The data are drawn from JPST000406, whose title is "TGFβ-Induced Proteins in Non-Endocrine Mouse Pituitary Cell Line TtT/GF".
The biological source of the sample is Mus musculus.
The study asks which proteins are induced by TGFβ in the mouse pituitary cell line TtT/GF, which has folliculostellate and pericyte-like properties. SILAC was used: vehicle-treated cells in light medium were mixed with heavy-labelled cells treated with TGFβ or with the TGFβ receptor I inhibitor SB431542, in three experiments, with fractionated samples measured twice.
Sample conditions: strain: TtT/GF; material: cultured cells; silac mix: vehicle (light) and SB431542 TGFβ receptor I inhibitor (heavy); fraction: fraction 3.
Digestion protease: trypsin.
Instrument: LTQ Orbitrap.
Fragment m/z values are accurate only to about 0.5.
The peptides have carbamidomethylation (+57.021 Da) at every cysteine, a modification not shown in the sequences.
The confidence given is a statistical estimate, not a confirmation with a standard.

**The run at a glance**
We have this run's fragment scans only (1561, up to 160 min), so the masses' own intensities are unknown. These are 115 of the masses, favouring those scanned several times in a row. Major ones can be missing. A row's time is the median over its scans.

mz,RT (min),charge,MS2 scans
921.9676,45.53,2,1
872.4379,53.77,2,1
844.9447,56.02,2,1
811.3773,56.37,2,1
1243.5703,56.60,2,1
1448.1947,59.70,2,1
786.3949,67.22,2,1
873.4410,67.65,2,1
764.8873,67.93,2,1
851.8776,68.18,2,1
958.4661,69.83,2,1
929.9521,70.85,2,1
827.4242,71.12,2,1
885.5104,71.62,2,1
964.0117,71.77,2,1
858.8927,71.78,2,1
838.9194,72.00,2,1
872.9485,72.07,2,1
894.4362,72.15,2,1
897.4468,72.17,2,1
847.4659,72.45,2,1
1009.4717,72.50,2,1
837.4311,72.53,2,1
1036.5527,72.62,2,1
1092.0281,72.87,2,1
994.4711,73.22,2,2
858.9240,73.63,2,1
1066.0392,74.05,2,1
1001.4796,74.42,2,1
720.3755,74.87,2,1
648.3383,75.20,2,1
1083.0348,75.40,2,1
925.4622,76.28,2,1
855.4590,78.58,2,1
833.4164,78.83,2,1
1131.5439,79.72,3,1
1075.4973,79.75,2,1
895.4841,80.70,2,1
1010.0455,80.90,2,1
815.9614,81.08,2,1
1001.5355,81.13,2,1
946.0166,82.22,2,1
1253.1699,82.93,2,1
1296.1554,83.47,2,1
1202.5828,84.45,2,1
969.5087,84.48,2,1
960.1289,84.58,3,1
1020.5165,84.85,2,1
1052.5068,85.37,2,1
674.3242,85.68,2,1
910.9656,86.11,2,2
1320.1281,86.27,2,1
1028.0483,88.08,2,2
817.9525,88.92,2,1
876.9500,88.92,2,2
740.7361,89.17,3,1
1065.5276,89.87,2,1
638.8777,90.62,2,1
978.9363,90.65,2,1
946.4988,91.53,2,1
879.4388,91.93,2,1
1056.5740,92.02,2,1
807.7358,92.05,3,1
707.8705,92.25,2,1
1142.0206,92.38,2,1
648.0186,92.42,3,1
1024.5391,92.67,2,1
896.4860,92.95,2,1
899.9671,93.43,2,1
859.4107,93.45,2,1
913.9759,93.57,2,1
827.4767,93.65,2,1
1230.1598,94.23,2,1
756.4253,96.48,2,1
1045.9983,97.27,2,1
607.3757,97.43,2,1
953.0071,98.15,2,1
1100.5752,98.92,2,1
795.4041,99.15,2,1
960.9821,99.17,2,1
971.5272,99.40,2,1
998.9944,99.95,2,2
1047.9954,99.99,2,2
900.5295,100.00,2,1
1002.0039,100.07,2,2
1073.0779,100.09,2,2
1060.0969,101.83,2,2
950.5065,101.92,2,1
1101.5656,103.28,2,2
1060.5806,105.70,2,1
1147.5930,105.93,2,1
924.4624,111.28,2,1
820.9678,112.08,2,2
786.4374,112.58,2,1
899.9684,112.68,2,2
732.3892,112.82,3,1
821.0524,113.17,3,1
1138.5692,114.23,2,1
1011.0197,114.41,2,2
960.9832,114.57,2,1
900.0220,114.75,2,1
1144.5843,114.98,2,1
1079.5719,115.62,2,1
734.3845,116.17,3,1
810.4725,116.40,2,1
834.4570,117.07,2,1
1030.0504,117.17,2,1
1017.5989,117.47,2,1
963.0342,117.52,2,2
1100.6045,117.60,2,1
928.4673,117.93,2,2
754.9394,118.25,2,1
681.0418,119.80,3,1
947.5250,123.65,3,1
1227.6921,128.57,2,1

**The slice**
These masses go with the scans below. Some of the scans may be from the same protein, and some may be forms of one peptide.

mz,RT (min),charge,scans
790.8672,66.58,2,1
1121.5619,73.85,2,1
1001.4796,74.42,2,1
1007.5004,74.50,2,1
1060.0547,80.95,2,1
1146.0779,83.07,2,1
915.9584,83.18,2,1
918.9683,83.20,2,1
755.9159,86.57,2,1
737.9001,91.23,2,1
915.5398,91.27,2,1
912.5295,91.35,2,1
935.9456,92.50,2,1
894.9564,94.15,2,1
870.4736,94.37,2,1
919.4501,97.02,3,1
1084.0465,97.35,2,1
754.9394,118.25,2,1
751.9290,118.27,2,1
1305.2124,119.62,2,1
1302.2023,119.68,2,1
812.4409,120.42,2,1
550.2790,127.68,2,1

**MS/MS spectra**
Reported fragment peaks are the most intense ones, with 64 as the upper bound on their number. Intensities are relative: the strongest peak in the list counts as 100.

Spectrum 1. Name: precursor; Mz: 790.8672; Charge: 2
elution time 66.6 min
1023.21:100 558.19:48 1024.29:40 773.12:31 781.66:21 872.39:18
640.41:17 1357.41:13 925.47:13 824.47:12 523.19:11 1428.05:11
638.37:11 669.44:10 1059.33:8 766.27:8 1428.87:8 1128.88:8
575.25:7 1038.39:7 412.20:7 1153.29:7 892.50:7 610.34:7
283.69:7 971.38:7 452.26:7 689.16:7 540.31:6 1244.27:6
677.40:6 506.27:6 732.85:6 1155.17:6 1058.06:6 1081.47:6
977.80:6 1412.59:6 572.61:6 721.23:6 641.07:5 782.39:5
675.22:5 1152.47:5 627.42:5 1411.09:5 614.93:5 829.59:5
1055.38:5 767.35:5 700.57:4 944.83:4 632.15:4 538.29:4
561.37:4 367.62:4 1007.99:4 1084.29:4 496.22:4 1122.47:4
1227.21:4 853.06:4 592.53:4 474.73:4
Best candidate: ANDQEPCGWWLAK(+6.02)
Posterior probability: 99%
Alternative assignments: none found
Source protein: RNA-binding protein FXR1 (Fxr1, Q61584)
Interpreted peaks: 523.19 y(4), 766.27 y(6), 1023.21 y(8), 1152.47 y(9), 558.19 b(5), 872.39 b(8), 1244.27 b(10), 1357.41 b(11), 506.27 y(4)-NH3, 412.20 b(4)-NH3, 1227.21 b(10)-NH3, 781.66 precursor-H2O²⁺, 767.35 y(6) isotope, 1024.29 y(8) isotope

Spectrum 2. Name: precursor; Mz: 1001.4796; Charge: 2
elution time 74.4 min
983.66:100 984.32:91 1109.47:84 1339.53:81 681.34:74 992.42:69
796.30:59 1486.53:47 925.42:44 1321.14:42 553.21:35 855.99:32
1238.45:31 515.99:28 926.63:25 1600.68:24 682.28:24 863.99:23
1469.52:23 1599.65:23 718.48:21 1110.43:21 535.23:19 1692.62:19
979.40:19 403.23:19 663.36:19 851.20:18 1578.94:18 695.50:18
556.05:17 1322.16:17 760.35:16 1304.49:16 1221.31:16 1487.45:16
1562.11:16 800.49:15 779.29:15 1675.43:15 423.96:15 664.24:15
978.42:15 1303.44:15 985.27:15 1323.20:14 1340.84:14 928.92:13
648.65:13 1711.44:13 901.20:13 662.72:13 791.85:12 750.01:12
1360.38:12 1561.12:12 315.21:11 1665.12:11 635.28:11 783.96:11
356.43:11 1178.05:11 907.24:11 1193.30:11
Best candidate: CLELFTELAEDKENYK
Posterior probability: 99%
Alternative assignments: none found
Source protein: Heat shock protein HSP 90-alpha (Hsp90aa1, P07901)
Interpreted peaks: 423.96 y(3), 553.21 y(4), 681.34 y(5), 796.30 y(6), 925.42 y(7), 1109.47 y(9), 1238.45 y(10), 1339.53 y(11), 1486.53 y(12), 1599.65 y(13), 800.49 y(13)²⁺, 403.23 b(3), 515.99 b(4), 1692.62 b(14), 535.23 y(4)-H2O, 779.29 y(6)-NH3, 907.24 y(7)-H2O, 979.40 y(8)-NH3, 1469.52 y(12)-NH3, 855.99 y(14)-H2O²⁺, 1303.44 b(11)-H2O, 635.28 a(5), 663.36 b(5) or y(5)-H2O, 978.42 y(8)-H2O or a(8), 992.42 precursor-H2O²⁺, 682.28 y(5) isotope, 1110.43 y(9) isotope, 1487.45 y(12) isotope, 1600.68 y(13) isotope

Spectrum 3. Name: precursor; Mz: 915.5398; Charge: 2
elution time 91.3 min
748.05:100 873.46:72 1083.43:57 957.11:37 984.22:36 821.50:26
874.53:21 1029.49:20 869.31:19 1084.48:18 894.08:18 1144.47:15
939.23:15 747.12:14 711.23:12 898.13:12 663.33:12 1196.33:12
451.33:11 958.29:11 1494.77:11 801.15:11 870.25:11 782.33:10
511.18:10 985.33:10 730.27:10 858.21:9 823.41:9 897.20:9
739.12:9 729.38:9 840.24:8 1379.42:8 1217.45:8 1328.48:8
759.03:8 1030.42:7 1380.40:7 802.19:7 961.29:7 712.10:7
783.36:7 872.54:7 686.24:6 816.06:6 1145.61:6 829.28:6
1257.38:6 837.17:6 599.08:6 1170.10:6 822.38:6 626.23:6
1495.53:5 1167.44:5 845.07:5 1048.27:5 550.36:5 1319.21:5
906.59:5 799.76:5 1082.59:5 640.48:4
Best candidate: VVSSEALDGVPILVLANK(+6.02)
Posterior probability: 99%
Alternative assignments: none found
Source protein: ADP-ribosylation factor-related protein 1 (Arfrp1, Q8BXL7)
Interpreted peaks: 451.33 y(4), 550.36 y(5), 663.33 y(6), 873.46 y(8), 1029.49 y(10), 1144.47 y(11), 1328.48 y(13), 729.38 y(14)²⁺, 686.24 b(7), 801.15 b(8), 858.21 b(9), 957.11 b(10), 1167.44 b(12), 1379.42 b(14), 840.24 b(9)-H2O, 939.23 b(10)-H2O, 906.59 precursor-H2O²⁺, 802.19 b(8) isotope, 874.53 y(8) isotope, 958.29 b(10) isotope, 1030.42 y(10) isotope, 1145.61 y(11) isotope, 1380.40 b(14) isotope

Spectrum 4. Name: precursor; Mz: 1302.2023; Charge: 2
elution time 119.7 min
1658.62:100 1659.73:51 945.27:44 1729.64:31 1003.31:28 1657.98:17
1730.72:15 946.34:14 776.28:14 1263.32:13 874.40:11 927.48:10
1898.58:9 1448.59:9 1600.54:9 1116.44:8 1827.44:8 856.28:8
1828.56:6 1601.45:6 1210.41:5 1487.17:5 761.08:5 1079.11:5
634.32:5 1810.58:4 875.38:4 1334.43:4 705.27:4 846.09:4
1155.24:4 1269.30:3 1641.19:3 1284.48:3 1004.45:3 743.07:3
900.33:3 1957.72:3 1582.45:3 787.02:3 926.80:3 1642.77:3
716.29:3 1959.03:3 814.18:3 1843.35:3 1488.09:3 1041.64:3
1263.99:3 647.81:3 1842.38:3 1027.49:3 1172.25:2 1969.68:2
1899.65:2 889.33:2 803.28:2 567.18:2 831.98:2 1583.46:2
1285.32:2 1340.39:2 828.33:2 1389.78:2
Best candidate: LAYVAAGDLAPINAFIGGLAAQEVMK
Posterior probability: 99%
Alternative assignments: none found
Source protein: Ubiquitin-like modifier-activating enzyme 1 (Uba1, Q02053)
Interpreted peaks: 634.32 y(5), 705.27 y(6), 776.28 y(7), 889.33 y(8), 1003.31 y(10), 1116.44 y(11), 1263.32 y(12), 1334.43 y(13), 1448.59 y(14), 1658.62 y(16), 1729.64 y(17), 1957.72 y(19), 1079.11 y(22)²⁺, 761.08 b(8), 874.40 b(9), 945.27 b(10), 1269.30 b(13), 1340.39 b(14), 1600.54 b(16), 1657.98 b(17), 1898.58 b(20), 1969.68 b(21), 743.07 b(8)-H2O, 856.28 b(9)-H2O, 927.48 b(10)-H2O, 875.38 b(9) isotope, 1004.45 y(10) isotope, 1601.45 b(16) isotope, 1659.73 y(16) isotope, 1730.72 y(17) isotope, 1899.65 b(20) isotope

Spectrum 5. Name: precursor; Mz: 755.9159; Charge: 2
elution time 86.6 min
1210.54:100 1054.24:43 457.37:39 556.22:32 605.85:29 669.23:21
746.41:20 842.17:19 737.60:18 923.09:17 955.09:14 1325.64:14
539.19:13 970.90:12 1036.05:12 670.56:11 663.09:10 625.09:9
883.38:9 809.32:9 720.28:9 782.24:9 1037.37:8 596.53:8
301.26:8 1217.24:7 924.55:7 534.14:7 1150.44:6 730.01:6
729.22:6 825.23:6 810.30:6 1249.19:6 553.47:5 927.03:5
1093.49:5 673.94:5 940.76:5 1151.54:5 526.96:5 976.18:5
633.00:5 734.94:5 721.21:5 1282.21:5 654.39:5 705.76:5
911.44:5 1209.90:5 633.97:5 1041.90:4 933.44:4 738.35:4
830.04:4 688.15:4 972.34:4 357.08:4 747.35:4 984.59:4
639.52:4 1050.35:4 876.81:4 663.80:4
Best candidate: NADPETTLLVYLR(+6.02)
Posterior probability: 99%
Alternative assignments: none found
Source protein: Xanthine dehydrogenase/oxidase (Xdh, Q00519)
Interpreted peaks: 457.37 y(3), 556.22 y(4), 669.23 y(5), 782.24 y(6), 883.38 y(7), 984.59 y(8), 1210.54 y(10), 605.85 y(10)²⁺, 1325.64 y(11), 663.09 y(11)²⁺, 526.96 b(5), 729.22 b(7), 842.17 b(8), 955.09 b(9), 1054.24 b(10), 1217.24 b(11), 539.19 y(4)-NH3, 825.23 b(8)-NH3, 1037.37 b(10)-NH3

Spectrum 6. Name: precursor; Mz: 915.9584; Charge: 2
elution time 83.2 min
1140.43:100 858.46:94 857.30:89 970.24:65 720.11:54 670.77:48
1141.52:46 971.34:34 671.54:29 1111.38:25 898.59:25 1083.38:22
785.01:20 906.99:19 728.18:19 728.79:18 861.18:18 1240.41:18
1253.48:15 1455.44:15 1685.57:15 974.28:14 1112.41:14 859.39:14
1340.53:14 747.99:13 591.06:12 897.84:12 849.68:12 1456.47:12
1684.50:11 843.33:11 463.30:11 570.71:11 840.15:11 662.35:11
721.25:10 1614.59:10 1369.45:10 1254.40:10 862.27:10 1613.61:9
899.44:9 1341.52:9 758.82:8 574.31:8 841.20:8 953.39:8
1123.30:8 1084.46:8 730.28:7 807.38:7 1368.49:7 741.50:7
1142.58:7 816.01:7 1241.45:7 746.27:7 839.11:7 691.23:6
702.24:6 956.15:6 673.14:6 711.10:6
Best candidate: DFIDSLGLLHEQNMAK
Posterior probability: 99%
Alternative assignments: none found
Source protein: Eukaryotic translation initiation factor 3 subunit M (Eif3m, Q99JX4)
Interpreted peaks: 591.06 y(5), 720.11 y(6), 857.30 y(7), 970.24 y(8), 1083.38 y(9), 1140.43 y(10), 570.71 y(10)²⁺, 1253.48 y(11), 1340.53 y(12), 670.77 y(12)²⁺, 1455.44 y(13), 728.18 y(13)²⁺, 785.01 y(14)²⁺, 858.46 y(15)²⁺, 691.23 b(6), 861.18 b(8), 974.28 b(9), 1111.38 b(10), 1240.41 b(11), 1368.49 b(12), 1613.61 b(14), 807.38 b(14)²⁺, 1684.50 b(15), 702.24 y(6)-H2O, 839.11 y(7)-H2O, 840.15 y(7)-NH3, 1123.30 y(10)-NH3, 673.14 b(6)-H2O, 730.28 b(7)-H2O, 843.33 b(8)-H2O, 906.99 precursor-H2O²⁺, 721.25 y(6) isotope, 862.27 b(8) isotope, 971.34 y(8) isotope, 1084.46 y(9) isotope, 1112.41 b(10) isotope, 1141.52 y(10) isotope, 1241.45 b(11) isotope, 1254.40 y(11) isotope, 1341.52 y(12) isotope, 1456.47 y(13) isotope, 1614.59 b(14) isotope

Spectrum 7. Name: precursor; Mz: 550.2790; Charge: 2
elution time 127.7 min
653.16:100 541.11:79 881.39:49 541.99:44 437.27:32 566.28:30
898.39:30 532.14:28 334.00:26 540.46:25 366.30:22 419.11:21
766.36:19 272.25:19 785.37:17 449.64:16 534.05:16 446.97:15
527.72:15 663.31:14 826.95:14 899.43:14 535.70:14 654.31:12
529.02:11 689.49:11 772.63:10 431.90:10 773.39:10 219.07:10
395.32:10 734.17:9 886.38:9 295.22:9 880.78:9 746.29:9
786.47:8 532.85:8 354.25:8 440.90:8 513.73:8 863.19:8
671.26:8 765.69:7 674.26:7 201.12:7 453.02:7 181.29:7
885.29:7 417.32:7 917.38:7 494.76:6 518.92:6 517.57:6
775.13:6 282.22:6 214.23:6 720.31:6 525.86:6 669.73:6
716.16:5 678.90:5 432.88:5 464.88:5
Best candidate: FADLSEAANR(+6.02)
Posterior probability: 99%
Alternative assignments: none found
Source protein: Vimentin (Vim, P20152)
Interpreted peaks: 181.29 y(1), 295.22 y(2), 366.30 y(3), 437.27 y(4), 566.28 y(5), 653.16 y(6), 766.36 y(7), 881.39 y(8), 219.07 b(2), 334.00 b(3), 446.97 b(4), 534.05 b(5), 663.31 b(6), 734.17 b(7), 201.12 b(2)-H2O, 716.16 b(7)-H2O, 419.11 a(4) or y(4)-H2O, 541.11 precursor-H2O²⁺, 654.31 y(6) isotope

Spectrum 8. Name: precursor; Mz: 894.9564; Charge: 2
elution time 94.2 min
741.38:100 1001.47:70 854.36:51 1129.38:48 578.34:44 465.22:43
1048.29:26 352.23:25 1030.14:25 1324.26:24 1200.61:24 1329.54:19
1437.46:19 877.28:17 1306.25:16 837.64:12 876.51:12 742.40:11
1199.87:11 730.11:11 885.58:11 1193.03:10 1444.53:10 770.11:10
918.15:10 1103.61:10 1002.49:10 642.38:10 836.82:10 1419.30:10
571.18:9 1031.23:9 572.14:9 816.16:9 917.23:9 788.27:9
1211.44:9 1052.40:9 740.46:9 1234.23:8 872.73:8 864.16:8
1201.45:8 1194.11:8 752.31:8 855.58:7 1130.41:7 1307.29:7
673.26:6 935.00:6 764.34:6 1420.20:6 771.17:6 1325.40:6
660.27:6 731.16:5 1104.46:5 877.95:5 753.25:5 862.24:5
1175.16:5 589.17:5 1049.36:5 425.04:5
Best candidate: WGTDEAQFIYILGNR(+6.02)
Posterior probability: 99%
Alternative assignments: none found
Source protein: Annexin A6 (Anxa6, P14824)
Interpreted peaks: 352.23 y(3), 465.22 y(4), 578.34 y(5), 741.38 y(6), 854.36 y(7), 1001.47 y(8), 1129.38 y(9), 1200.61 y(10), 1329.54 y(11), 1444.53 y(12), 589.17 b(5), 660.27 b(6), 788.27 b(7), 1048.29 b(9), 1211.44 b(10), 1324.26 b(11), 1437.46 b(12), 764.34 y(13)-H2O²⁺, 571.18 b(5)-H2O, 770.11 b(7)-H2O, 917.23 b(8)-H2O, 918.15 b(8)-NH3, 742.40 y(6) isotope, 1002.49 y(8) isotope, 1049.36 b(9) isotope, 1130.41 y(9) isotope, 1201.45 y(10) isotope, 1325.40 b(11) isotope

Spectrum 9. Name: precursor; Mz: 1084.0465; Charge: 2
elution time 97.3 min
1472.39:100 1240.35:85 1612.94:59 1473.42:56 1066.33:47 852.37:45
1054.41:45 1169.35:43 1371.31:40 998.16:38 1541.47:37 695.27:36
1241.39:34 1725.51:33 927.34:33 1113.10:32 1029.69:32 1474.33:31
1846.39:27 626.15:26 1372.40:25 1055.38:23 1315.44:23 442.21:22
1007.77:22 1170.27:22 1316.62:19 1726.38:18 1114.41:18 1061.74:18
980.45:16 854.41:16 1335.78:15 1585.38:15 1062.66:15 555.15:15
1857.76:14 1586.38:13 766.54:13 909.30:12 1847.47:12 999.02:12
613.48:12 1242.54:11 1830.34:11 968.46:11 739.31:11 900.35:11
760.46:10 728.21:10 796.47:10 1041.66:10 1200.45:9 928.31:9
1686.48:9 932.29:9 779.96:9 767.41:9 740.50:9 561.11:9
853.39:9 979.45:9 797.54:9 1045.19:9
Best candidate: K(+6.02)ADCTITMADSDLLALMTGK(+6.02)
Posterior probability: 99%
Alternative assignments: none found
Source protein: Sterol carrier protein 2 (Scp2, P32020)
Interpreted peaks: 442.21 y(4), 555.15 y(5), 626.15 y(6), 739.31 y(7), 852.37 y(8), 1054.41 y(10), 1169.35 y(11), 1240.35 y(12), 1371.31 y(13), 1472.39 y(14), 1585.38 y(15), 1686.48 y(16), 695.27 b(6), 927.34 b(8), 998.16 b(9), 1113.10 b(10), 1200.45 b(11), 1315.44 b(12), 1541.47 b(14), 1725.51 b(16), 979.45 b(18)²⁺, 909.30 b(8)-H2O, 1007.77 b(19)²⁺ or y(19)-H2O²⁺, 853.39 y(8) isotope, 928.31 b(8) isotope, 999.02 b(9) isotope, 1055.38 y(10) isotope, 1170.27 y(11) isotope, 1241.39 y(12) isotope, 1316.62 b(12) isotope, 1372.40 y(13) isotope, 1473.42 y(14) isotope, 1586.38 y(15) isotope, 1726.38 b(16) isotope

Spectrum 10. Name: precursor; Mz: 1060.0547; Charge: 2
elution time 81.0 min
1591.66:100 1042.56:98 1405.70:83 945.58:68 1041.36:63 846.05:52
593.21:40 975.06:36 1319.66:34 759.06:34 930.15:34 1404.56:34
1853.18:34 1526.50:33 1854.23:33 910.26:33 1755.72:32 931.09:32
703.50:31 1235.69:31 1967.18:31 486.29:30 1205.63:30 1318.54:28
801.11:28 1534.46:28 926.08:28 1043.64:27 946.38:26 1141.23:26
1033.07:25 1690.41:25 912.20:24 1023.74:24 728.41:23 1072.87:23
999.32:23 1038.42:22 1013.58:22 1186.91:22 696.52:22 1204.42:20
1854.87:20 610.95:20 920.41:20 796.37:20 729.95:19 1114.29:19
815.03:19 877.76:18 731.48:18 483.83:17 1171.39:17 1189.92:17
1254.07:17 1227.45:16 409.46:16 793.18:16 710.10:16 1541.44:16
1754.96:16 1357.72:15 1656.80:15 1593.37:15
Best candidate: VEAEVGESLFQEAHEVVLK(+6.02)
Posterior probability: 99%
Alternative assignments: none found
Source protein: Glutathione S-transferase theta-3 (Gstt3, Q99L20)
Interpreted peaks: 593.21 y(5), 930.15 y(8), 1205.63 y(10), 1405.70 y(12), 703.50 y(12)²⁺, 1534.46 y(13), 1591.66 y(14), 796.37 y(14)²⁺, 846.05 y(15)²⁺, 910.26 y(16)²⁺, 801.11 b(8), 1526.50 b(14), 877.76 b(16)²⁺, 1171.39 b(11)-H2O, 1318.54 y(11) or b(12)

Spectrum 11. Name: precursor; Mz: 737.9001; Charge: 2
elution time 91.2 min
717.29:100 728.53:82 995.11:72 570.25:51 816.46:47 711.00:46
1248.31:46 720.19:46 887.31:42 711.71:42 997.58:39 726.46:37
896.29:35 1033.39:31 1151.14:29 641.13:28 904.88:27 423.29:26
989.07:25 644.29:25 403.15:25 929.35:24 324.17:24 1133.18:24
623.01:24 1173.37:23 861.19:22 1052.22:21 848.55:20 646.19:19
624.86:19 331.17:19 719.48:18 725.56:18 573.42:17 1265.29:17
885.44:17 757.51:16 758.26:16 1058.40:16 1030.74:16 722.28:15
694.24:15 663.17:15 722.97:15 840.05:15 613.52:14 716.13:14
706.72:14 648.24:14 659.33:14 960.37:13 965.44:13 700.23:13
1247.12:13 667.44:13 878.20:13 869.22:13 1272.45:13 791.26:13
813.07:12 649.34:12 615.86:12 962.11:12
Best candidate: TTVDELVFFVNGK(+6.02)
Posterior probability: 99%
Alternative assignments: none found
Source protein: Xanthine dehydrogenase/oxidase (Xdh, Q00519)
Interpreted peaks: 324.17 y(3), 423.29 y(4), 570.25 y(5), 717.29 y(6), 816.46 y(7), 929.35 y(8), 1058.40 y(9), 1173.37 y(10), 1272.45 y(11), 659.33 b(6), 758.26 b(7), 887.31 b(8)-H2O, 728.53 precursor-H2O²⁺

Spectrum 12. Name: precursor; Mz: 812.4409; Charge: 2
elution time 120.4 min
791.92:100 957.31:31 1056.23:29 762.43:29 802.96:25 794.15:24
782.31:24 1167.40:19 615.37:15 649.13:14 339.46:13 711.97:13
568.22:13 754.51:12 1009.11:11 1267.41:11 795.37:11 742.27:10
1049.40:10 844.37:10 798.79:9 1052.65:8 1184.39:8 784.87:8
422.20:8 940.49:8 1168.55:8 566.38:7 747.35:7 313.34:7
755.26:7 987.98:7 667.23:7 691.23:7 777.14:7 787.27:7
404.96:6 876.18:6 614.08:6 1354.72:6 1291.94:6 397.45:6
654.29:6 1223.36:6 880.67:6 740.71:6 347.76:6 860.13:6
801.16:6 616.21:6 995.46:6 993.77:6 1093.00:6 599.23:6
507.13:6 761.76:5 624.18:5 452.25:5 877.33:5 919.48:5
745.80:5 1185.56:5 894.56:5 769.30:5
Best candidate: TPAGLQVLNDYLADK(+6.02)
Posterior probability: 99%
Alternative assignments: none found
Source protein: Elongation factor 1-beta (Eef1b, O70251)
Interpreted peaks: 452.25 y(4), 615.37 y(5), 844.37 y(7), 957.31 y(8), 1056.23 y(9), 1184.39 y(10), 1354.72 y(12), 761.76 y(14)²⁺, 568.22 b(6), 667.23 b(7), 894.56 b(9), 940.49 y(8)-NH3, 1167.40 y(10)-NH3, 422.20 b(5)-H2O, 1267.41 b(12)-H2O, 649.13 b(7)-H2O or y(11)²⁺, 616.21 y(5) isotope, 1168.55 y(10)-NH3 isotope, 1185.56 y(10) isotope

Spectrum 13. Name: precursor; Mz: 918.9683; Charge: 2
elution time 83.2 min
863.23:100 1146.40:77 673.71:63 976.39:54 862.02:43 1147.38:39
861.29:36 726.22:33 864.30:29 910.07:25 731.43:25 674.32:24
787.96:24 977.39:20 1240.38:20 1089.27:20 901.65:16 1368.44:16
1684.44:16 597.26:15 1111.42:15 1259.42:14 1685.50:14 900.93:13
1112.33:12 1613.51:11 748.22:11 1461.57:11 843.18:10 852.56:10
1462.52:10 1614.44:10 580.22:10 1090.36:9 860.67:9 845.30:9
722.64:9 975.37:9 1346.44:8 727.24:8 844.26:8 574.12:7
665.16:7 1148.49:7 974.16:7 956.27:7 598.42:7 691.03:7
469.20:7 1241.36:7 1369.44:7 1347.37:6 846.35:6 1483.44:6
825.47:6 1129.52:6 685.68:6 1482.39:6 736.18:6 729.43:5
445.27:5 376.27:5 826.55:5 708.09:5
Relative to scan 6, this peptide measures about 6.02 Da heavier. Shared peaks include that scan's b(6), b(8), b(9), b(10), b(11), b(12), b(14) and b(15). Moved by the same mass: scan 6's y(5) to 597.26, y(6) to 726.22, y(7) to 863.23, y(8) to 976.39, y(9) to 1089.27.
Best candidate: DFIDSLGLLHEQNMAK(+6.02)
Posterior probability: 99%
Alternative assignments: none found
Source protein: Eukaryotic translation initiation factor 3 subunit M (Eif3m, Q99JX4)
Interpreted peaks: 469.20 y(4), 597.26 y(5), 726.22 y(6), 863.23 y(7), 976.39 y(8), 1089.27 y(9), 1146.40 y(10), 1259.42 y(11), 1346.44 y(12), 673.71 y(12)²⁺, 1461.57 y(13), 731.43 y(13)²⁺, 787.96 y(14)²⁺, 691.03 b(6), 748.22 b(7), 861.29 b(8), 974.16 b(9), 1111.42 b(10), 1240.38 b(11), 1368.44 b(12), 1482.39 b(13), 1613.51 b(14), 1684.44 b(15), 580.22 y(5)-NH3, 708.09 y(6)-H2O, 845.30 y(7)-H2O, 1129.52 y(10)-NH3, 843.18 b(8)-H2O, 956.27 b(9)-H2O, 910.07 precursor-H2O²⁺, 598.42 y(5) isotope, 727.24 y(6) isotope, 864.30 y(7) isotope, 977.39 y(8) isotope, 1090.36 y(9) isotope, 1112.33 b(10) isotope, 1147.38 y(10) isotope, 1347.37 y(12) isotope, 1369.44 b(12) isotope, 1462.52 y(13) isotope, 1483.44 b(13) isotope, 1614.44 b(14) isotope, 1685.50 b(15) isotope

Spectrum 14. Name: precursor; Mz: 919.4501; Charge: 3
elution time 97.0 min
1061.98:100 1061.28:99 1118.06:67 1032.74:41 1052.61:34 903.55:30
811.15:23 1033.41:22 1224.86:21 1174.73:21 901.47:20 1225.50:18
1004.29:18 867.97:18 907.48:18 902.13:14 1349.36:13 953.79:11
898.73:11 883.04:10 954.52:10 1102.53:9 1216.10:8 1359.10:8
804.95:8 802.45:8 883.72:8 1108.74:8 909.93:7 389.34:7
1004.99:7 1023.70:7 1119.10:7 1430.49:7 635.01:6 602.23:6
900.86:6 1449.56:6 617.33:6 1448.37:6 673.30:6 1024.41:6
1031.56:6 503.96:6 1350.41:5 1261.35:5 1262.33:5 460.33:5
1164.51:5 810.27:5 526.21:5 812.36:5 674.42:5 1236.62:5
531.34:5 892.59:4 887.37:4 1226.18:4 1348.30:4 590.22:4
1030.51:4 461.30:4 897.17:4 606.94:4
Best candidate: FCTLLGGTTADAMCPILEFEADR(+6.02)R(+6.02)
Posterior probability: 90%
Alternative assignments: none found
Source protein: V-type proton ATPase subunit d 1 (Atp6v0d1, P51863)
Interpreted peaks: 867.97 y(14)²⁺, 903.55 y(15)²⁺, 953.79 y(16)²⁺, 1032.74 y(18)²⁺, 1061.98 y(19)²⁺, 1118.06 y(20)²⁺, 1174.73 y(21)²⁺, 1224.86 y(22)²⁺, 1030.51 y(8)-NH3, 1052.61 y(19)-H2O²⁺, 1216.10 y(22)-H2O²⁺, 617.33 b(5)-H2O, 1004.29 y(17)²⁺ or b(10)-H2O

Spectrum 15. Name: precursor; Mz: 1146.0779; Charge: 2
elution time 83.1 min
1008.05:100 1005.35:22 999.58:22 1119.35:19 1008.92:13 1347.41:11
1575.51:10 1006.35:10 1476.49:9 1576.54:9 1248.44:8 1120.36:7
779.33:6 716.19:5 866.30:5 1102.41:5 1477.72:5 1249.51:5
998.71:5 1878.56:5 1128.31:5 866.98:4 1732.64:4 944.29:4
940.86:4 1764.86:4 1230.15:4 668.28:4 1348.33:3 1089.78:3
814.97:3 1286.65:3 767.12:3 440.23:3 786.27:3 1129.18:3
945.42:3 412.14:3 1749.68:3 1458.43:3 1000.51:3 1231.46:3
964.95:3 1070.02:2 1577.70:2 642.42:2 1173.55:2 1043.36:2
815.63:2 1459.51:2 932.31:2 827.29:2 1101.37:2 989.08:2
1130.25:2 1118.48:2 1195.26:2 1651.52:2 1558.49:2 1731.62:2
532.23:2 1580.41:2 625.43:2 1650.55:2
Best candidate: LYPWGVVEVENPEHNDFLK(+6.02)
Posterior probability: 99%
Alternative assignments: none found
Source protein: Septin-2 (Septin2, P42208)
Interpreted peaks: 779.33 y(6), 1005.35 y(8), 1119.35 y(9), 1248.44 y(10), 1347.41 y(11), 1476.49 y(12), 1575.51 y(13), 1731.62 y(15), 866.30 y(15)²⁺, 1008.05 y(17)²⁺, 716.19 b(6), 944.29 b(8), 1043.36 b(9), 1878.56 b(16), 1101.37 y(9)-H2O, 1102.41 y(9)-NH3, 1231.46 y(10)-NH3, 1458.43 y(12)-H2O, 1558.49 y(13)-NH3, 532.23 a(4), 945.42 b(8) isotope, 1006.35 y(8) isotope, 1120.36 y(9) isotope, 1249.51 y(10) isotope, 1348.33 y(11) isotope, 1576.54 y(13) isotope

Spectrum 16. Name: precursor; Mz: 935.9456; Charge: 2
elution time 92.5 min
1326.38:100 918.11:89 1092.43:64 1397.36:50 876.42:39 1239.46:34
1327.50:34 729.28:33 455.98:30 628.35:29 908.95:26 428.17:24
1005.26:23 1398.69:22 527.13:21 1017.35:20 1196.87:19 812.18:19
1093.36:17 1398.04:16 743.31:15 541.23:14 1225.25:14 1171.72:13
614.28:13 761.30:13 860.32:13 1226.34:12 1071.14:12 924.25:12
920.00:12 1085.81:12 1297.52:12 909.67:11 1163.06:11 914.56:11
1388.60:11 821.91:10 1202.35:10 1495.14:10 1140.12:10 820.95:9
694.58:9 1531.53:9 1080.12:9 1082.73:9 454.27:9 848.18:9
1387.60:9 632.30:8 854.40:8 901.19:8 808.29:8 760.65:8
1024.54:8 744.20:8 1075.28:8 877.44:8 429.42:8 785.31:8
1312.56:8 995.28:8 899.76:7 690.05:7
Best candidate: ETGWASFSEFTSSLSTK(+6.02)
Posterior probability: 99%
Alternative assignments: none found
Source protein: Serine/threonine-protein phosphatase 6 regulatory subunit 3 (Ppp6r3, Q922D4)
Interpreted peaks: 454.27 y(4), 541.23 y(5), 628.35 y(6), 729.28 y(7), 876.42 y(8), 1005.26 y(9), 1092.43 y(10), 1239.46 y(11), 1326.38 y(12), 1397.36 y(13), 820.95 y(15)²⁺, 632.30 b(6), 995.28 b(9), 690.05 y(13)-H2O²⁺, 455.98 b(4)-H2O, 527.13 b(5)-H2O, 614.28 b(6)-H2O, 761.30 b(7)-H2O, 848.18 b(8)-H2O, 1312.56 b(12)-H2O, 877.44 y(8) isotope, 1093.36 y(10) isotope, 1327.50 y(12) isotope

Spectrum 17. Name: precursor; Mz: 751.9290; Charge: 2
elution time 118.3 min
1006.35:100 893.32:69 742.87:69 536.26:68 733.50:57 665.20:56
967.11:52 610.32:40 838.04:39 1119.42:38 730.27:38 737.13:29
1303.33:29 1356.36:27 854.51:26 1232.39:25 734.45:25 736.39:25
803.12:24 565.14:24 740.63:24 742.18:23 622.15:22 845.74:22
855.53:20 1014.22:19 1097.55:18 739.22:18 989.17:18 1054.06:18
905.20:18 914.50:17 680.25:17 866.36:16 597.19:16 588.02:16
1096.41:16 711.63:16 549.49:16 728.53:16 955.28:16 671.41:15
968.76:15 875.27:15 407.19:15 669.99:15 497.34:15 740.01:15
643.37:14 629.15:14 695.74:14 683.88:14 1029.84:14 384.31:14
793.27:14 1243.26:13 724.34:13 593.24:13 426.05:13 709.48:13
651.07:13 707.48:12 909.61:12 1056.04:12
Best candidate: AQALLLEVEEIFK
Posterior probability: 99%
Alternative assignments: none found
Source protein: Ectonucleoside triphosphate diphosphohydrolase 5 (Entpd5, Q9WUZ9)
Interpreted peaks: 407.19 y(3), 536.26 y(4), 665.20 y(5), 893.32 y(7), 1006.35 y(8), 1119.42 y(9), 1232.39 y(10), 497.34 b(5), 610.32 b(6), 739.22 b(7), 967.11 b(9), 1096.41 b(10), 1356.36 b(12), 875.27 y(7)-H2O, 593.24 b(6)-NH3, 742.87 precursor-H2O²⁺

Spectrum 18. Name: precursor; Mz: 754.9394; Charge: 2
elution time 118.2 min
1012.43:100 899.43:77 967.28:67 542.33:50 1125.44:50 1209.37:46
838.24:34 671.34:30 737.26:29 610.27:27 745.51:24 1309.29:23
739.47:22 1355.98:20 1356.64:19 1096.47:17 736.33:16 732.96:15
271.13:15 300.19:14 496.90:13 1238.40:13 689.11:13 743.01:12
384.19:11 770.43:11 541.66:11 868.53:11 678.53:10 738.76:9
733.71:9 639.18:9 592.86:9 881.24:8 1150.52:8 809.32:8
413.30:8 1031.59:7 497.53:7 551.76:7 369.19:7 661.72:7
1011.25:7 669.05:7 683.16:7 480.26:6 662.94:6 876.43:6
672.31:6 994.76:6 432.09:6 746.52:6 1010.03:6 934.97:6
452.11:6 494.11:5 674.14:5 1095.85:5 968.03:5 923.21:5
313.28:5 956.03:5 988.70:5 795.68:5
Compared with scan 17, the neutral mass is about 6.02 Da heavier. The peaks in common include scan 17's b(6), b(7), b(9), b(10) and b(12). Moved by the same mass: scan 17's y(3) to 413.30, y(4) to 542.33, y(5) to 671.34, y(7) to 899.43, y(8) to 1012.43.
Best candidate: AQALLLEVEEIFK(+6.02)
Posterior probability: 99%
Alternative assignments: none found
Source protein: Ectonucleoside triphosphate diphosphohydrolase 5 (Entpd5, Q9WUZ9)
Interpreted peaks: 300.19 y(2), 413.30 y(3), 542.33 y(4), 671.34 y(5), 770.43 y(6), 899.43 y(7), 1012.43 y(8), 1125.44 y(9), 1238.40 y(10), 271.13 b(3), 384.19 b(4), 610.27 b(6), 739.47 b(7), 838.24 b(8), 967.28 b(9), 1096.47 b(10), 1209.37 b(11), 1356.64 b(12), 480.26 b(5)-NH3, 672.31 y(5) isotope

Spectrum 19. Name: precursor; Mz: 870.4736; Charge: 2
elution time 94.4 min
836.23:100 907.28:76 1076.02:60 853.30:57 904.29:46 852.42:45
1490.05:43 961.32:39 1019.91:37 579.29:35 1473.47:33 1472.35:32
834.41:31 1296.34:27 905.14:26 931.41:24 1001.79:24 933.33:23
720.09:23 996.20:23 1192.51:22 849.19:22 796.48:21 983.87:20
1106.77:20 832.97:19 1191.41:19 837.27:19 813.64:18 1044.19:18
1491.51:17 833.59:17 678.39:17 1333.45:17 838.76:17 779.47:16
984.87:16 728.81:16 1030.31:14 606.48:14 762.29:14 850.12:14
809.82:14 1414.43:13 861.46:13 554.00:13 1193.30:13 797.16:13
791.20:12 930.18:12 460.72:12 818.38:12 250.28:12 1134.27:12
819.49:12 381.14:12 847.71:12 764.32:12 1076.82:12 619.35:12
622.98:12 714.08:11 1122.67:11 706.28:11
Best candidate: VCALYILAGTVDDVPK(+6.02)
Posterior probability: 99%
Alternative assignments: none found
Source protein: Malectin (Mlec, Q6ZQI3)
Interpreted peaks: 579.29 y(5), 836.23 y(8), 907.28 y(9), 720.09 b(6), 904.29 b(8), 961.32 b(9), 762.29 y(7)-NH3, 933.33 a(9), 861.46 precursor-H2O²⁺, 837.27 y(8) isotope, 905.14 b(8) isotope

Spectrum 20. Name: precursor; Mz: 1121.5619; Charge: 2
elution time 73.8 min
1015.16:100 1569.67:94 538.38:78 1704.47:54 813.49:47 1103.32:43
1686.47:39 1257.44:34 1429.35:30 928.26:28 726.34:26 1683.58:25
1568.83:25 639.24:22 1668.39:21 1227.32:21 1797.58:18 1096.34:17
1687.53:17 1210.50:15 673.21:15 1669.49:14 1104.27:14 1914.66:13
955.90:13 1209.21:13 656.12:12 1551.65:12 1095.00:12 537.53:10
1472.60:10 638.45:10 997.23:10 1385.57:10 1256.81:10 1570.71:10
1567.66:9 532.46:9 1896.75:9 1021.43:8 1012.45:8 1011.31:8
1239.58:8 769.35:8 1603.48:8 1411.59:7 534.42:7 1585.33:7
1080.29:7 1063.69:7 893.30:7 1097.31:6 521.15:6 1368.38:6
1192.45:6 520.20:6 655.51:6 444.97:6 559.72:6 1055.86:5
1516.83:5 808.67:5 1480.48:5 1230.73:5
Best candidate: ISMINNPSQEISDSSTPIFR(+6.02)
Posterior probability: 99%
Alternative assignments: none found
Source protein: UDP-glucose:glycoprotein glucosyltransferase 1 (Uggt1, Q6P5E4)
Interpreted peaks: 538.38 y(4), 639.24 y(5), 726.34 y(6), 813.49 y(7), 928.26 y(8), 1015.16 y(9), 1257.44 y(11), 1385.57 y(12), 1472.60 y(13), 1569.67 y(14), 1683.58 y(15), 1797.58 y(16), 955.90 y(17)²⁺, 1021.43 y(18)²⁺, 444.97 b(4), 673.21 b(6), 1227.32 b(11), 1429.35 b(13), 1603.48 b(15), 1704.47 b(16), 1914.66 b(18), 520.20 y(4)-H2O, 521.15 y(4)-NH3, 997.23 y(9)-H2O, 1368.38 y(12)-NH3, 1551.65 y(14)-H2O, 1012.45 y(18)-H2O²⁺, 1055.86 y(19)-H2O²⁺, 656.12 b(6)-NH3, 1096.34 b(10)-H2O, 1209.21 b(11)-H2O, 1210.50 b(11)-NH3, 1411.59 b(13)-H2O, 1585.33 b(15)-H2O, 1686.47 b(16)-H2O, 1896.75 b(18)-H2O, 1570.71 y(14) isotope

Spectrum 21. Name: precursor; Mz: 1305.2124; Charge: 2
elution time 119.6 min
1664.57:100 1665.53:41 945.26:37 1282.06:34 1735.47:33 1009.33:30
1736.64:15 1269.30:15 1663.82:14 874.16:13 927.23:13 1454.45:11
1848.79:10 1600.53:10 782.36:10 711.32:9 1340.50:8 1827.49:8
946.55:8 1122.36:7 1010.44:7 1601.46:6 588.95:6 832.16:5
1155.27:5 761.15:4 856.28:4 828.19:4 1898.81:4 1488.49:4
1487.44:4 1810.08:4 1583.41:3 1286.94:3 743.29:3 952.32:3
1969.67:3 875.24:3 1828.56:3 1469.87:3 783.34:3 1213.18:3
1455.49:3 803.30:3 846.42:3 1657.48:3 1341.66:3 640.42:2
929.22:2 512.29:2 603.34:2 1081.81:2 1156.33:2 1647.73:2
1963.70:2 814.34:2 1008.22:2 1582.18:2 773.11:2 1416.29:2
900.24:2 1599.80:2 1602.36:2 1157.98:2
Against scan 4, this peptide measures about 6.02 Da heavier. Recurring here: that scan's b(8), b(9), b(10), b(16), b(20) and b(21). Shifted by that mass: scan 4's y(6) to 711.32, y(7) to 782.36, y(10) to 1009.33, y(11) to 1122.36, y(14) to 1454.45.
Best candidate: LAYVAAGDLAPINAFIGGLAAQEVMK(+6.02)
Posterior probability: 99%
Alternative assignments: none found
Source protein: Ubiquitin-like modifier-activating enzyme 1 (Uba1, Q02053)
Interpreted peaks: 711.32 y(6), 782.36 y(7), 952.32 y(9), 1009.33 y(10), 1122.36 y(11), 1454.45 y(14), 1664.57 y(16), 1735.47 y(17), 1848.79 y(18), 1963.70 y(19), 1081.81 y(22)²⁺, 588.95 b(6), 761.15 b(8), 874.16 b(9), 945.26 b(10), 1155.27 b(12), 1487.44 b(15), 1600.53 b(16), 1657.48 b(17), 1898.81 b(20), 1969.67 b(21), 1647.73 y(16)-NH3, 856.28 b(9)-H2O, 927.23 b(10)-H2O, 1269.30 b(13) or y(12), 1340.50 y(13) or b(14), 783.34 y(7) isotope, 875.24 b(9) isotope, 1010.44 y(10) isotope, 1156.33 b(12) isotope, 1455.49 y(14) isotope, 1488.49 b(15) isotope, 1601.46 b(16) isotope, 1665.53 y(16) isotope, 1736.64 y(17) isotope

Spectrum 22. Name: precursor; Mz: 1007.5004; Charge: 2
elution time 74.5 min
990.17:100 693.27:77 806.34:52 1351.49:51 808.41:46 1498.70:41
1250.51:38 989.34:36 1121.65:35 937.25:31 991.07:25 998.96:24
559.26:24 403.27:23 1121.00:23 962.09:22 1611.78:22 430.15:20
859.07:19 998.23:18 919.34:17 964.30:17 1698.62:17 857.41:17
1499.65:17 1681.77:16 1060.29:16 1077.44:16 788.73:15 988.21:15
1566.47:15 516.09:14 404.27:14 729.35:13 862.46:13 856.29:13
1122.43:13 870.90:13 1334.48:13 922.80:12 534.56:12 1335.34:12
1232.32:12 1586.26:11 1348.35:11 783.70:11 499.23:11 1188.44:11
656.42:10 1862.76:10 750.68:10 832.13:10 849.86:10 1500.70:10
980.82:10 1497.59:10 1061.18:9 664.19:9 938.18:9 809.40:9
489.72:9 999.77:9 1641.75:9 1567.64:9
Relative to scan 2, this peptide measures about 12.04 Da heavier. Recurring here: scan 2's b(3) and b(4). Shifted by that mass: scan 2's y(5) to 693.27, y(6) to 808.41, y(7) to 937.25, y(9) to 1121.65, y(10) to 1250.51.
Best candidate: CLELFTELAEDK(+6.02)ENYK(+6.02)
Posterior probability: 99%
Alternative assignments: none found
Source protein: Heat shock protein HSP 90-alpha (Hsp90aa1, P07901)
Interpreted peaks: 430.15 y(3), 559.26 y(4), 693.27 y(5), 808.41 y(6), 937.25 y(7), 1121.65 y(9), 1250.51 y(10), 1351.49 y(11), 1498.70 y(12), 1611.78 y(13), 806.34 y(13)²⁺, 870.90 y(14)²⁺, 403.27 b(3), 516.09 b(4), 1077.44 b(9), 1698.62 b(14), 849.86 b(14)²⁺, 919.34 y(7)-H2O, 1188.44 b(10)-H2O, 1681.77 b(14)-NH3, 998.23 precursor-H2O²⁺, 809.40 y(6) isotope, 938.18 y(7) isotope, 1499.65 y(12) isotope

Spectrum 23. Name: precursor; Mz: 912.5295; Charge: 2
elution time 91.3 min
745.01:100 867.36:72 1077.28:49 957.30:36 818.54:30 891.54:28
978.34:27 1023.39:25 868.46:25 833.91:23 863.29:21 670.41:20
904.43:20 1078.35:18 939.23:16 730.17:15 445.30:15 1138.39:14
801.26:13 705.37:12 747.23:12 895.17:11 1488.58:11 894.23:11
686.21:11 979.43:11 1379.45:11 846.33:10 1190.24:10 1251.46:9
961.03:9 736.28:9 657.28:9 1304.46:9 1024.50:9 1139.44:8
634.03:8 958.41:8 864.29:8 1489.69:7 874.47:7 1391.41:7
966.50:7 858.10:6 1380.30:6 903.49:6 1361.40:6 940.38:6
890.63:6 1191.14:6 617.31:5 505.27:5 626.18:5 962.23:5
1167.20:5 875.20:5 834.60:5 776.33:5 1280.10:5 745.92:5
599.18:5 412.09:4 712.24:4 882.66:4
Relative to scan 3, this peptide measures about 6.02 Da lighter. Shared peaks include scan 3's b(7), b(8) and b(10). Moved by the same mass: that scan's y(4) to 445.30, y(6) to 657.28, y(8) to 867.36, y(10) to 1023.39, y(11) to 1138.39.
Best candidate: VVSSEALDGVPILVLANK
Posterior probability: 90%
Alternative assignments: none found
Source protein: ADP-ribosylation factor-related protein 1 (Arfrp1, Q8BXL7)
Interpreted peaks: 445.30 y(4), 657.28 y(6), 867.36 y(8), 966.50 y(9), 1023.39 y(10), 1138.39 y(11), 1251.46 y(12), 626.18 y(12)²⁺, 863.29 y(17)²⁺, 686.21 b(7), 801.26 b(8), 957.30 b(10), 617.31 y(12)-H2O²⁺, 939.23 b(10)-H2O, 903.49 precursor-H2O²⁺, 868.46 y(8) isotope, 940.38 b(10)-H2O isotope, 958.41 b(10) isotope, 1024.50 y(10) isotope, 1139.44 y(11) isotope

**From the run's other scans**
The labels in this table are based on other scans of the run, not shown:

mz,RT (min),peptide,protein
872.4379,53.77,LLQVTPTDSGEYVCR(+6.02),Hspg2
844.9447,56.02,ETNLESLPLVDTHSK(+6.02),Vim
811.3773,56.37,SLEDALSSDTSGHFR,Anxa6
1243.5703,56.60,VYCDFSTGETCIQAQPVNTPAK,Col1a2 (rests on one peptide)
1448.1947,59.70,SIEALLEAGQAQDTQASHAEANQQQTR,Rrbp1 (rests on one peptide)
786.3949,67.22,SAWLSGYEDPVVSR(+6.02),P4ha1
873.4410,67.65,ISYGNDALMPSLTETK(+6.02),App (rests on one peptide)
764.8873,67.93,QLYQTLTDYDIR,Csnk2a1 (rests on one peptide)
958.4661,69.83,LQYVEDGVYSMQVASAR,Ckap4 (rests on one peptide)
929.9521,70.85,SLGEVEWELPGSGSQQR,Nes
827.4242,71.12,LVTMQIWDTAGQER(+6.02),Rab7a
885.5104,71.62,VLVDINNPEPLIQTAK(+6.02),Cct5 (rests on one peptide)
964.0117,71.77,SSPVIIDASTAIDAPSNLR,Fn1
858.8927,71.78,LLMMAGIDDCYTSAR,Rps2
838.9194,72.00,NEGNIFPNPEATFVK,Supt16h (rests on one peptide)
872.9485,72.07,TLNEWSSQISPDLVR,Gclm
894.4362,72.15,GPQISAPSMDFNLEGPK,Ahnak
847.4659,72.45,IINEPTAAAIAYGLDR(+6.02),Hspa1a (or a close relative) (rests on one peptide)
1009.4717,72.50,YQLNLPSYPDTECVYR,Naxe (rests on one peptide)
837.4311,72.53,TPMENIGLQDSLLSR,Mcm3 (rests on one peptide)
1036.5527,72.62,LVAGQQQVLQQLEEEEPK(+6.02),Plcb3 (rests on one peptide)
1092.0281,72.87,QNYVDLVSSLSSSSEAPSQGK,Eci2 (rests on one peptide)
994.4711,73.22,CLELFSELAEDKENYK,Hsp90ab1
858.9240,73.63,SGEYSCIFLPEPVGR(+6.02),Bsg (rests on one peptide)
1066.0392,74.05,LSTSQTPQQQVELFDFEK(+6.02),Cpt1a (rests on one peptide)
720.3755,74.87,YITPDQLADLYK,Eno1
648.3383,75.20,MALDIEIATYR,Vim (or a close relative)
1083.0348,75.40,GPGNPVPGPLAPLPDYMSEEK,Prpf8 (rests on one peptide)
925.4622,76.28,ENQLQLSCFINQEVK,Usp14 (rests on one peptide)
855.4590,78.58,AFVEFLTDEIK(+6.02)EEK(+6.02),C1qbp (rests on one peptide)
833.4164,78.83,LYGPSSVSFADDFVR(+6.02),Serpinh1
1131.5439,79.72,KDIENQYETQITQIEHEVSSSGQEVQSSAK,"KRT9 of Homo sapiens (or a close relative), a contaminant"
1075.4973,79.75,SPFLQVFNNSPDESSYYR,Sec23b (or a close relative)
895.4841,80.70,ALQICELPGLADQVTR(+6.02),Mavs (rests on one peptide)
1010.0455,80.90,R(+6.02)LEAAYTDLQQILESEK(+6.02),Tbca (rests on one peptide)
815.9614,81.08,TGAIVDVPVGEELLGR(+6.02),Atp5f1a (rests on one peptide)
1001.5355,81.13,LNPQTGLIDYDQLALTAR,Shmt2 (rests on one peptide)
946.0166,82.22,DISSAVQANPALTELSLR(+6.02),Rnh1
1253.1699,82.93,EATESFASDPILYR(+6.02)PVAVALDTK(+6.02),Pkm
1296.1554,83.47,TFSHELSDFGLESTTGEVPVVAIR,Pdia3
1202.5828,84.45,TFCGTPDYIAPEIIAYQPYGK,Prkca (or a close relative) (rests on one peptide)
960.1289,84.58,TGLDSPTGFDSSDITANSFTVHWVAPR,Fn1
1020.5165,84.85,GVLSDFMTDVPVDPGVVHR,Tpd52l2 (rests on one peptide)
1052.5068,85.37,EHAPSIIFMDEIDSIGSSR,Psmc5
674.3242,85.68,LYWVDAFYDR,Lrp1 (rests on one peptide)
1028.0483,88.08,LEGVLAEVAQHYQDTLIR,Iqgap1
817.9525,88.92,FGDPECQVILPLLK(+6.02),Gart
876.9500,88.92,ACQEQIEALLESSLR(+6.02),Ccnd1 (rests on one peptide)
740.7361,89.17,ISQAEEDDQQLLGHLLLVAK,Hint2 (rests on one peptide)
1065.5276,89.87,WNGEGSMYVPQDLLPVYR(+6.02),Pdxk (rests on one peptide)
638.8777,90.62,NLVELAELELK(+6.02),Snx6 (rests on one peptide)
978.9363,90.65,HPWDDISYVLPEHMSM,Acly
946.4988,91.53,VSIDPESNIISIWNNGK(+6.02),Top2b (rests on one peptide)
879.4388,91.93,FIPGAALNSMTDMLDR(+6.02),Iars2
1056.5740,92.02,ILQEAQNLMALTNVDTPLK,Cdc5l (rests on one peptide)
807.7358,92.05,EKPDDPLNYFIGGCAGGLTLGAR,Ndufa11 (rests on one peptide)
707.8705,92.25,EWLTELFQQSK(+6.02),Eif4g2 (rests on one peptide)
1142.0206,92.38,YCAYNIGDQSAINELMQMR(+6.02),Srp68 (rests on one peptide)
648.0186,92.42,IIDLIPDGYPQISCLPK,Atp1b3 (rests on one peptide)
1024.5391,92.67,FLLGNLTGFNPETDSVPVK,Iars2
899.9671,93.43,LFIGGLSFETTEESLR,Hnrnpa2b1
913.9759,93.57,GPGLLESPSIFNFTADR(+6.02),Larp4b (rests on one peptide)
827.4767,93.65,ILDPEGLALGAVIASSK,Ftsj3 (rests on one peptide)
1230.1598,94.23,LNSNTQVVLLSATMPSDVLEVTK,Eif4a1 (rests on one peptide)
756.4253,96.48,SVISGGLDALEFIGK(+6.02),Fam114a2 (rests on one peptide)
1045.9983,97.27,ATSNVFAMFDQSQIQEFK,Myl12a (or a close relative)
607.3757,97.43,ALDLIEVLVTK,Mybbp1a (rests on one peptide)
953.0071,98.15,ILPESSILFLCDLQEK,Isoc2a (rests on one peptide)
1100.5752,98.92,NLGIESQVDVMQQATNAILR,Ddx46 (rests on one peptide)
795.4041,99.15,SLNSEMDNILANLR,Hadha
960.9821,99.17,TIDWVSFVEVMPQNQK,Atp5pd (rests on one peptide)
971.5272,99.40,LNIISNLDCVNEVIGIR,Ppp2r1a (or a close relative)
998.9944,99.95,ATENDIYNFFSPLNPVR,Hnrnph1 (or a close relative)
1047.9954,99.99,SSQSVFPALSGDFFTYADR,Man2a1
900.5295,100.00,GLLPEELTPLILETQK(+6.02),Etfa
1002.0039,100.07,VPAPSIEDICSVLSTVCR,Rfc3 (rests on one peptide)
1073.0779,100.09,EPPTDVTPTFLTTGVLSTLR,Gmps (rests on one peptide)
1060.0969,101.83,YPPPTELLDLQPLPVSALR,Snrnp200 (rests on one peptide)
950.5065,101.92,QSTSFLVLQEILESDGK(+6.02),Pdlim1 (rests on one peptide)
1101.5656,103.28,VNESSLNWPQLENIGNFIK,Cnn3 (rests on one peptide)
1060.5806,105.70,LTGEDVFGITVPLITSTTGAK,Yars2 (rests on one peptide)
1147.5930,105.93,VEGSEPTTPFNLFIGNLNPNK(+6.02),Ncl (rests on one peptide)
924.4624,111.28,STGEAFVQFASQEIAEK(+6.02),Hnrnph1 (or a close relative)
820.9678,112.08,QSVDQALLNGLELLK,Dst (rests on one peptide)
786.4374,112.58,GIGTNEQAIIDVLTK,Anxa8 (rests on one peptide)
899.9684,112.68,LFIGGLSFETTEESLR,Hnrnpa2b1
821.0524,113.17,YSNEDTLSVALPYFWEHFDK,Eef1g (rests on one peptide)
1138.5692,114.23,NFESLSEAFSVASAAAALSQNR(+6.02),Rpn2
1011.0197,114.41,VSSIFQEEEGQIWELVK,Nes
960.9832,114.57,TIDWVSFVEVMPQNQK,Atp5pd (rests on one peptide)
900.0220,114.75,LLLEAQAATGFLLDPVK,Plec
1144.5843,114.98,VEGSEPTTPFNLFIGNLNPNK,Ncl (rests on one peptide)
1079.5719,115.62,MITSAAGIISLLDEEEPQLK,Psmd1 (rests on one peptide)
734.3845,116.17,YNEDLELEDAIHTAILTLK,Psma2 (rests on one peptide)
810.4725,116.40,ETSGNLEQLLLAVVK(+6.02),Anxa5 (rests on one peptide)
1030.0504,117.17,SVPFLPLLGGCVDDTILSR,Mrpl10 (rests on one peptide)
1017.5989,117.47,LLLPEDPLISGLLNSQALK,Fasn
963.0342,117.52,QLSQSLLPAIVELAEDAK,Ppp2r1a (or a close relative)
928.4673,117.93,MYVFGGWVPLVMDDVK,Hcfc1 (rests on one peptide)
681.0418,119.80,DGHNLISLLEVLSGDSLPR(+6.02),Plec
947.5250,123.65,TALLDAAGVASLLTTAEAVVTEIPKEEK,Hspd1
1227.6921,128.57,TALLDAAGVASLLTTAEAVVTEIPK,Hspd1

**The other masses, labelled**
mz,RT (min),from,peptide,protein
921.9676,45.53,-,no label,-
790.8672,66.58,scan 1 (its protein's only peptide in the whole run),ANDQEPCGWWLAK(+6.02),Fxr1 (rests on one peptide)
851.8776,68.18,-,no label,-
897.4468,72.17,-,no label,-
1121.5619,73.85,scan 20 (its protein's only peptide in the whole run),ISMINNPSQEISDSSTPIFR(+6.02),Uggt1 (rests on one peptide)
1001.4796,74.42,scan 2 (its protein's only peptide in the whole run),CLELFTELAEDKENYK,Hsp90aa1 (rests on one peptide)
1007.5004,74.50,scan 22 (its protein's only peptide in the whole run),CLELFTELAEDK(+6.02)ENYK(+6.02),Hsp90aa1 (rests on one peptide)
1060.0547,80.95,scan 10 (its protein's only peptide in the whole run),VEAEVGESLFQEAHEVVLK(+6.02),Gstt3 (rests on one peptide)
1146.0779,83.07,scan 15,LYPWGVVEVENPEHNDFLK(+6.02),Septin2
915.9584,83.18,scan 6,DFIDSLGLLHEQNMAK,Eif3m
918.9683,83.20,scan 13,DFIDSLGLLHEQNMAK(+6.02),Eif3m
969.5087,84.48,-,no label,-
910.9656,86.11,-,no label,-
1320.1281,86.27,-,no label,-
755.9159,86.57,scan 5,NADPETTLLVYLR(+6.02),Xdh
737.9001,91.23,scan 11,TTVDELVFFVNGK(+6.02),Xdh
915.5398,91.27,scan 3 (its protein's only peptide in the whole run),VVSSEALDGVPILVLANK(+6.02),Arfrp1 (rests on one peptide)
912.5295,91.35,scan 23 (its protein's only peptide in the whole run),VVSSEALDGVPILVLANK,Arfrp1 (rests on one peptide)
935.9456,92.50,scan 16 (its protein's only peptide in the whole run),ETGWASFSEFTSSLSTK(+6.02),Ppp6r3 (rests on one peptide)
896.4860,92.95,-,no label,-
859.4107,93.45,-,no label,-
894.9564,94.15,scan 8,WGTDEAQFIYILGNR(+6.02),Anxa6
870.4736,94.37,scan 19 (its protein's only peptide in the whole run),VCALYILAGTVDDVPK(+6.02),Mlec (rests on one peptide)
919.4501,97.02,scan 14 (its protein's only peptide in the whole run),FCTLLGGTTADAMCPILEFEADR(+6.02)R(+6.02),Atp6v0d1 (rests on one peptide)
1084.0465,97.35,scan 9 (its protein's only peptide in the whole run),K(+6.02)ADCTITMADSDLLALMTGK(+6.02),Scp2 (rests on one peptide)
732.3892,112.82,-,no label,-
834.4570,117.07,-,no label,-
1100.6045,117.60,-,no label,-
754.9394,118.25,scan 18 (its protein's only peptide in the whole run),AQALLLEVEEIFK(+6.02),Entpd5 (rests on one peptide)
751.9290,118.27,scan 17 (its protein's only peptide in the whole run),AQALLLEVEEIFK,Entpd5 (rests on one peptide)
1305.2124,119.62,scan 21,LAYVAAGDLAPINAFIGGLAAQEVMK(+6.02),Uba1
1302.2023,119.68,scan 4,LAYVAAGDLAPINAFIGGLAAQEVMK,Uba1
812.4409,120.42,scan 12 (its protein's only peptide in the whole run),TPAGLQVLNDYLADK(+6.02),Eef1b (rests on one peptide)
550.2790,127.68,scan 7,FADLSEAANR(+6.02),Vim

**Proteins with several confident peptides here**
- Scans 5 and 11: 2 peptides of Xanthine dehydrogenase/oxidase (Xdh, Q00519). These scans cover residues 4-16 and 22-34 of its 1335 residues.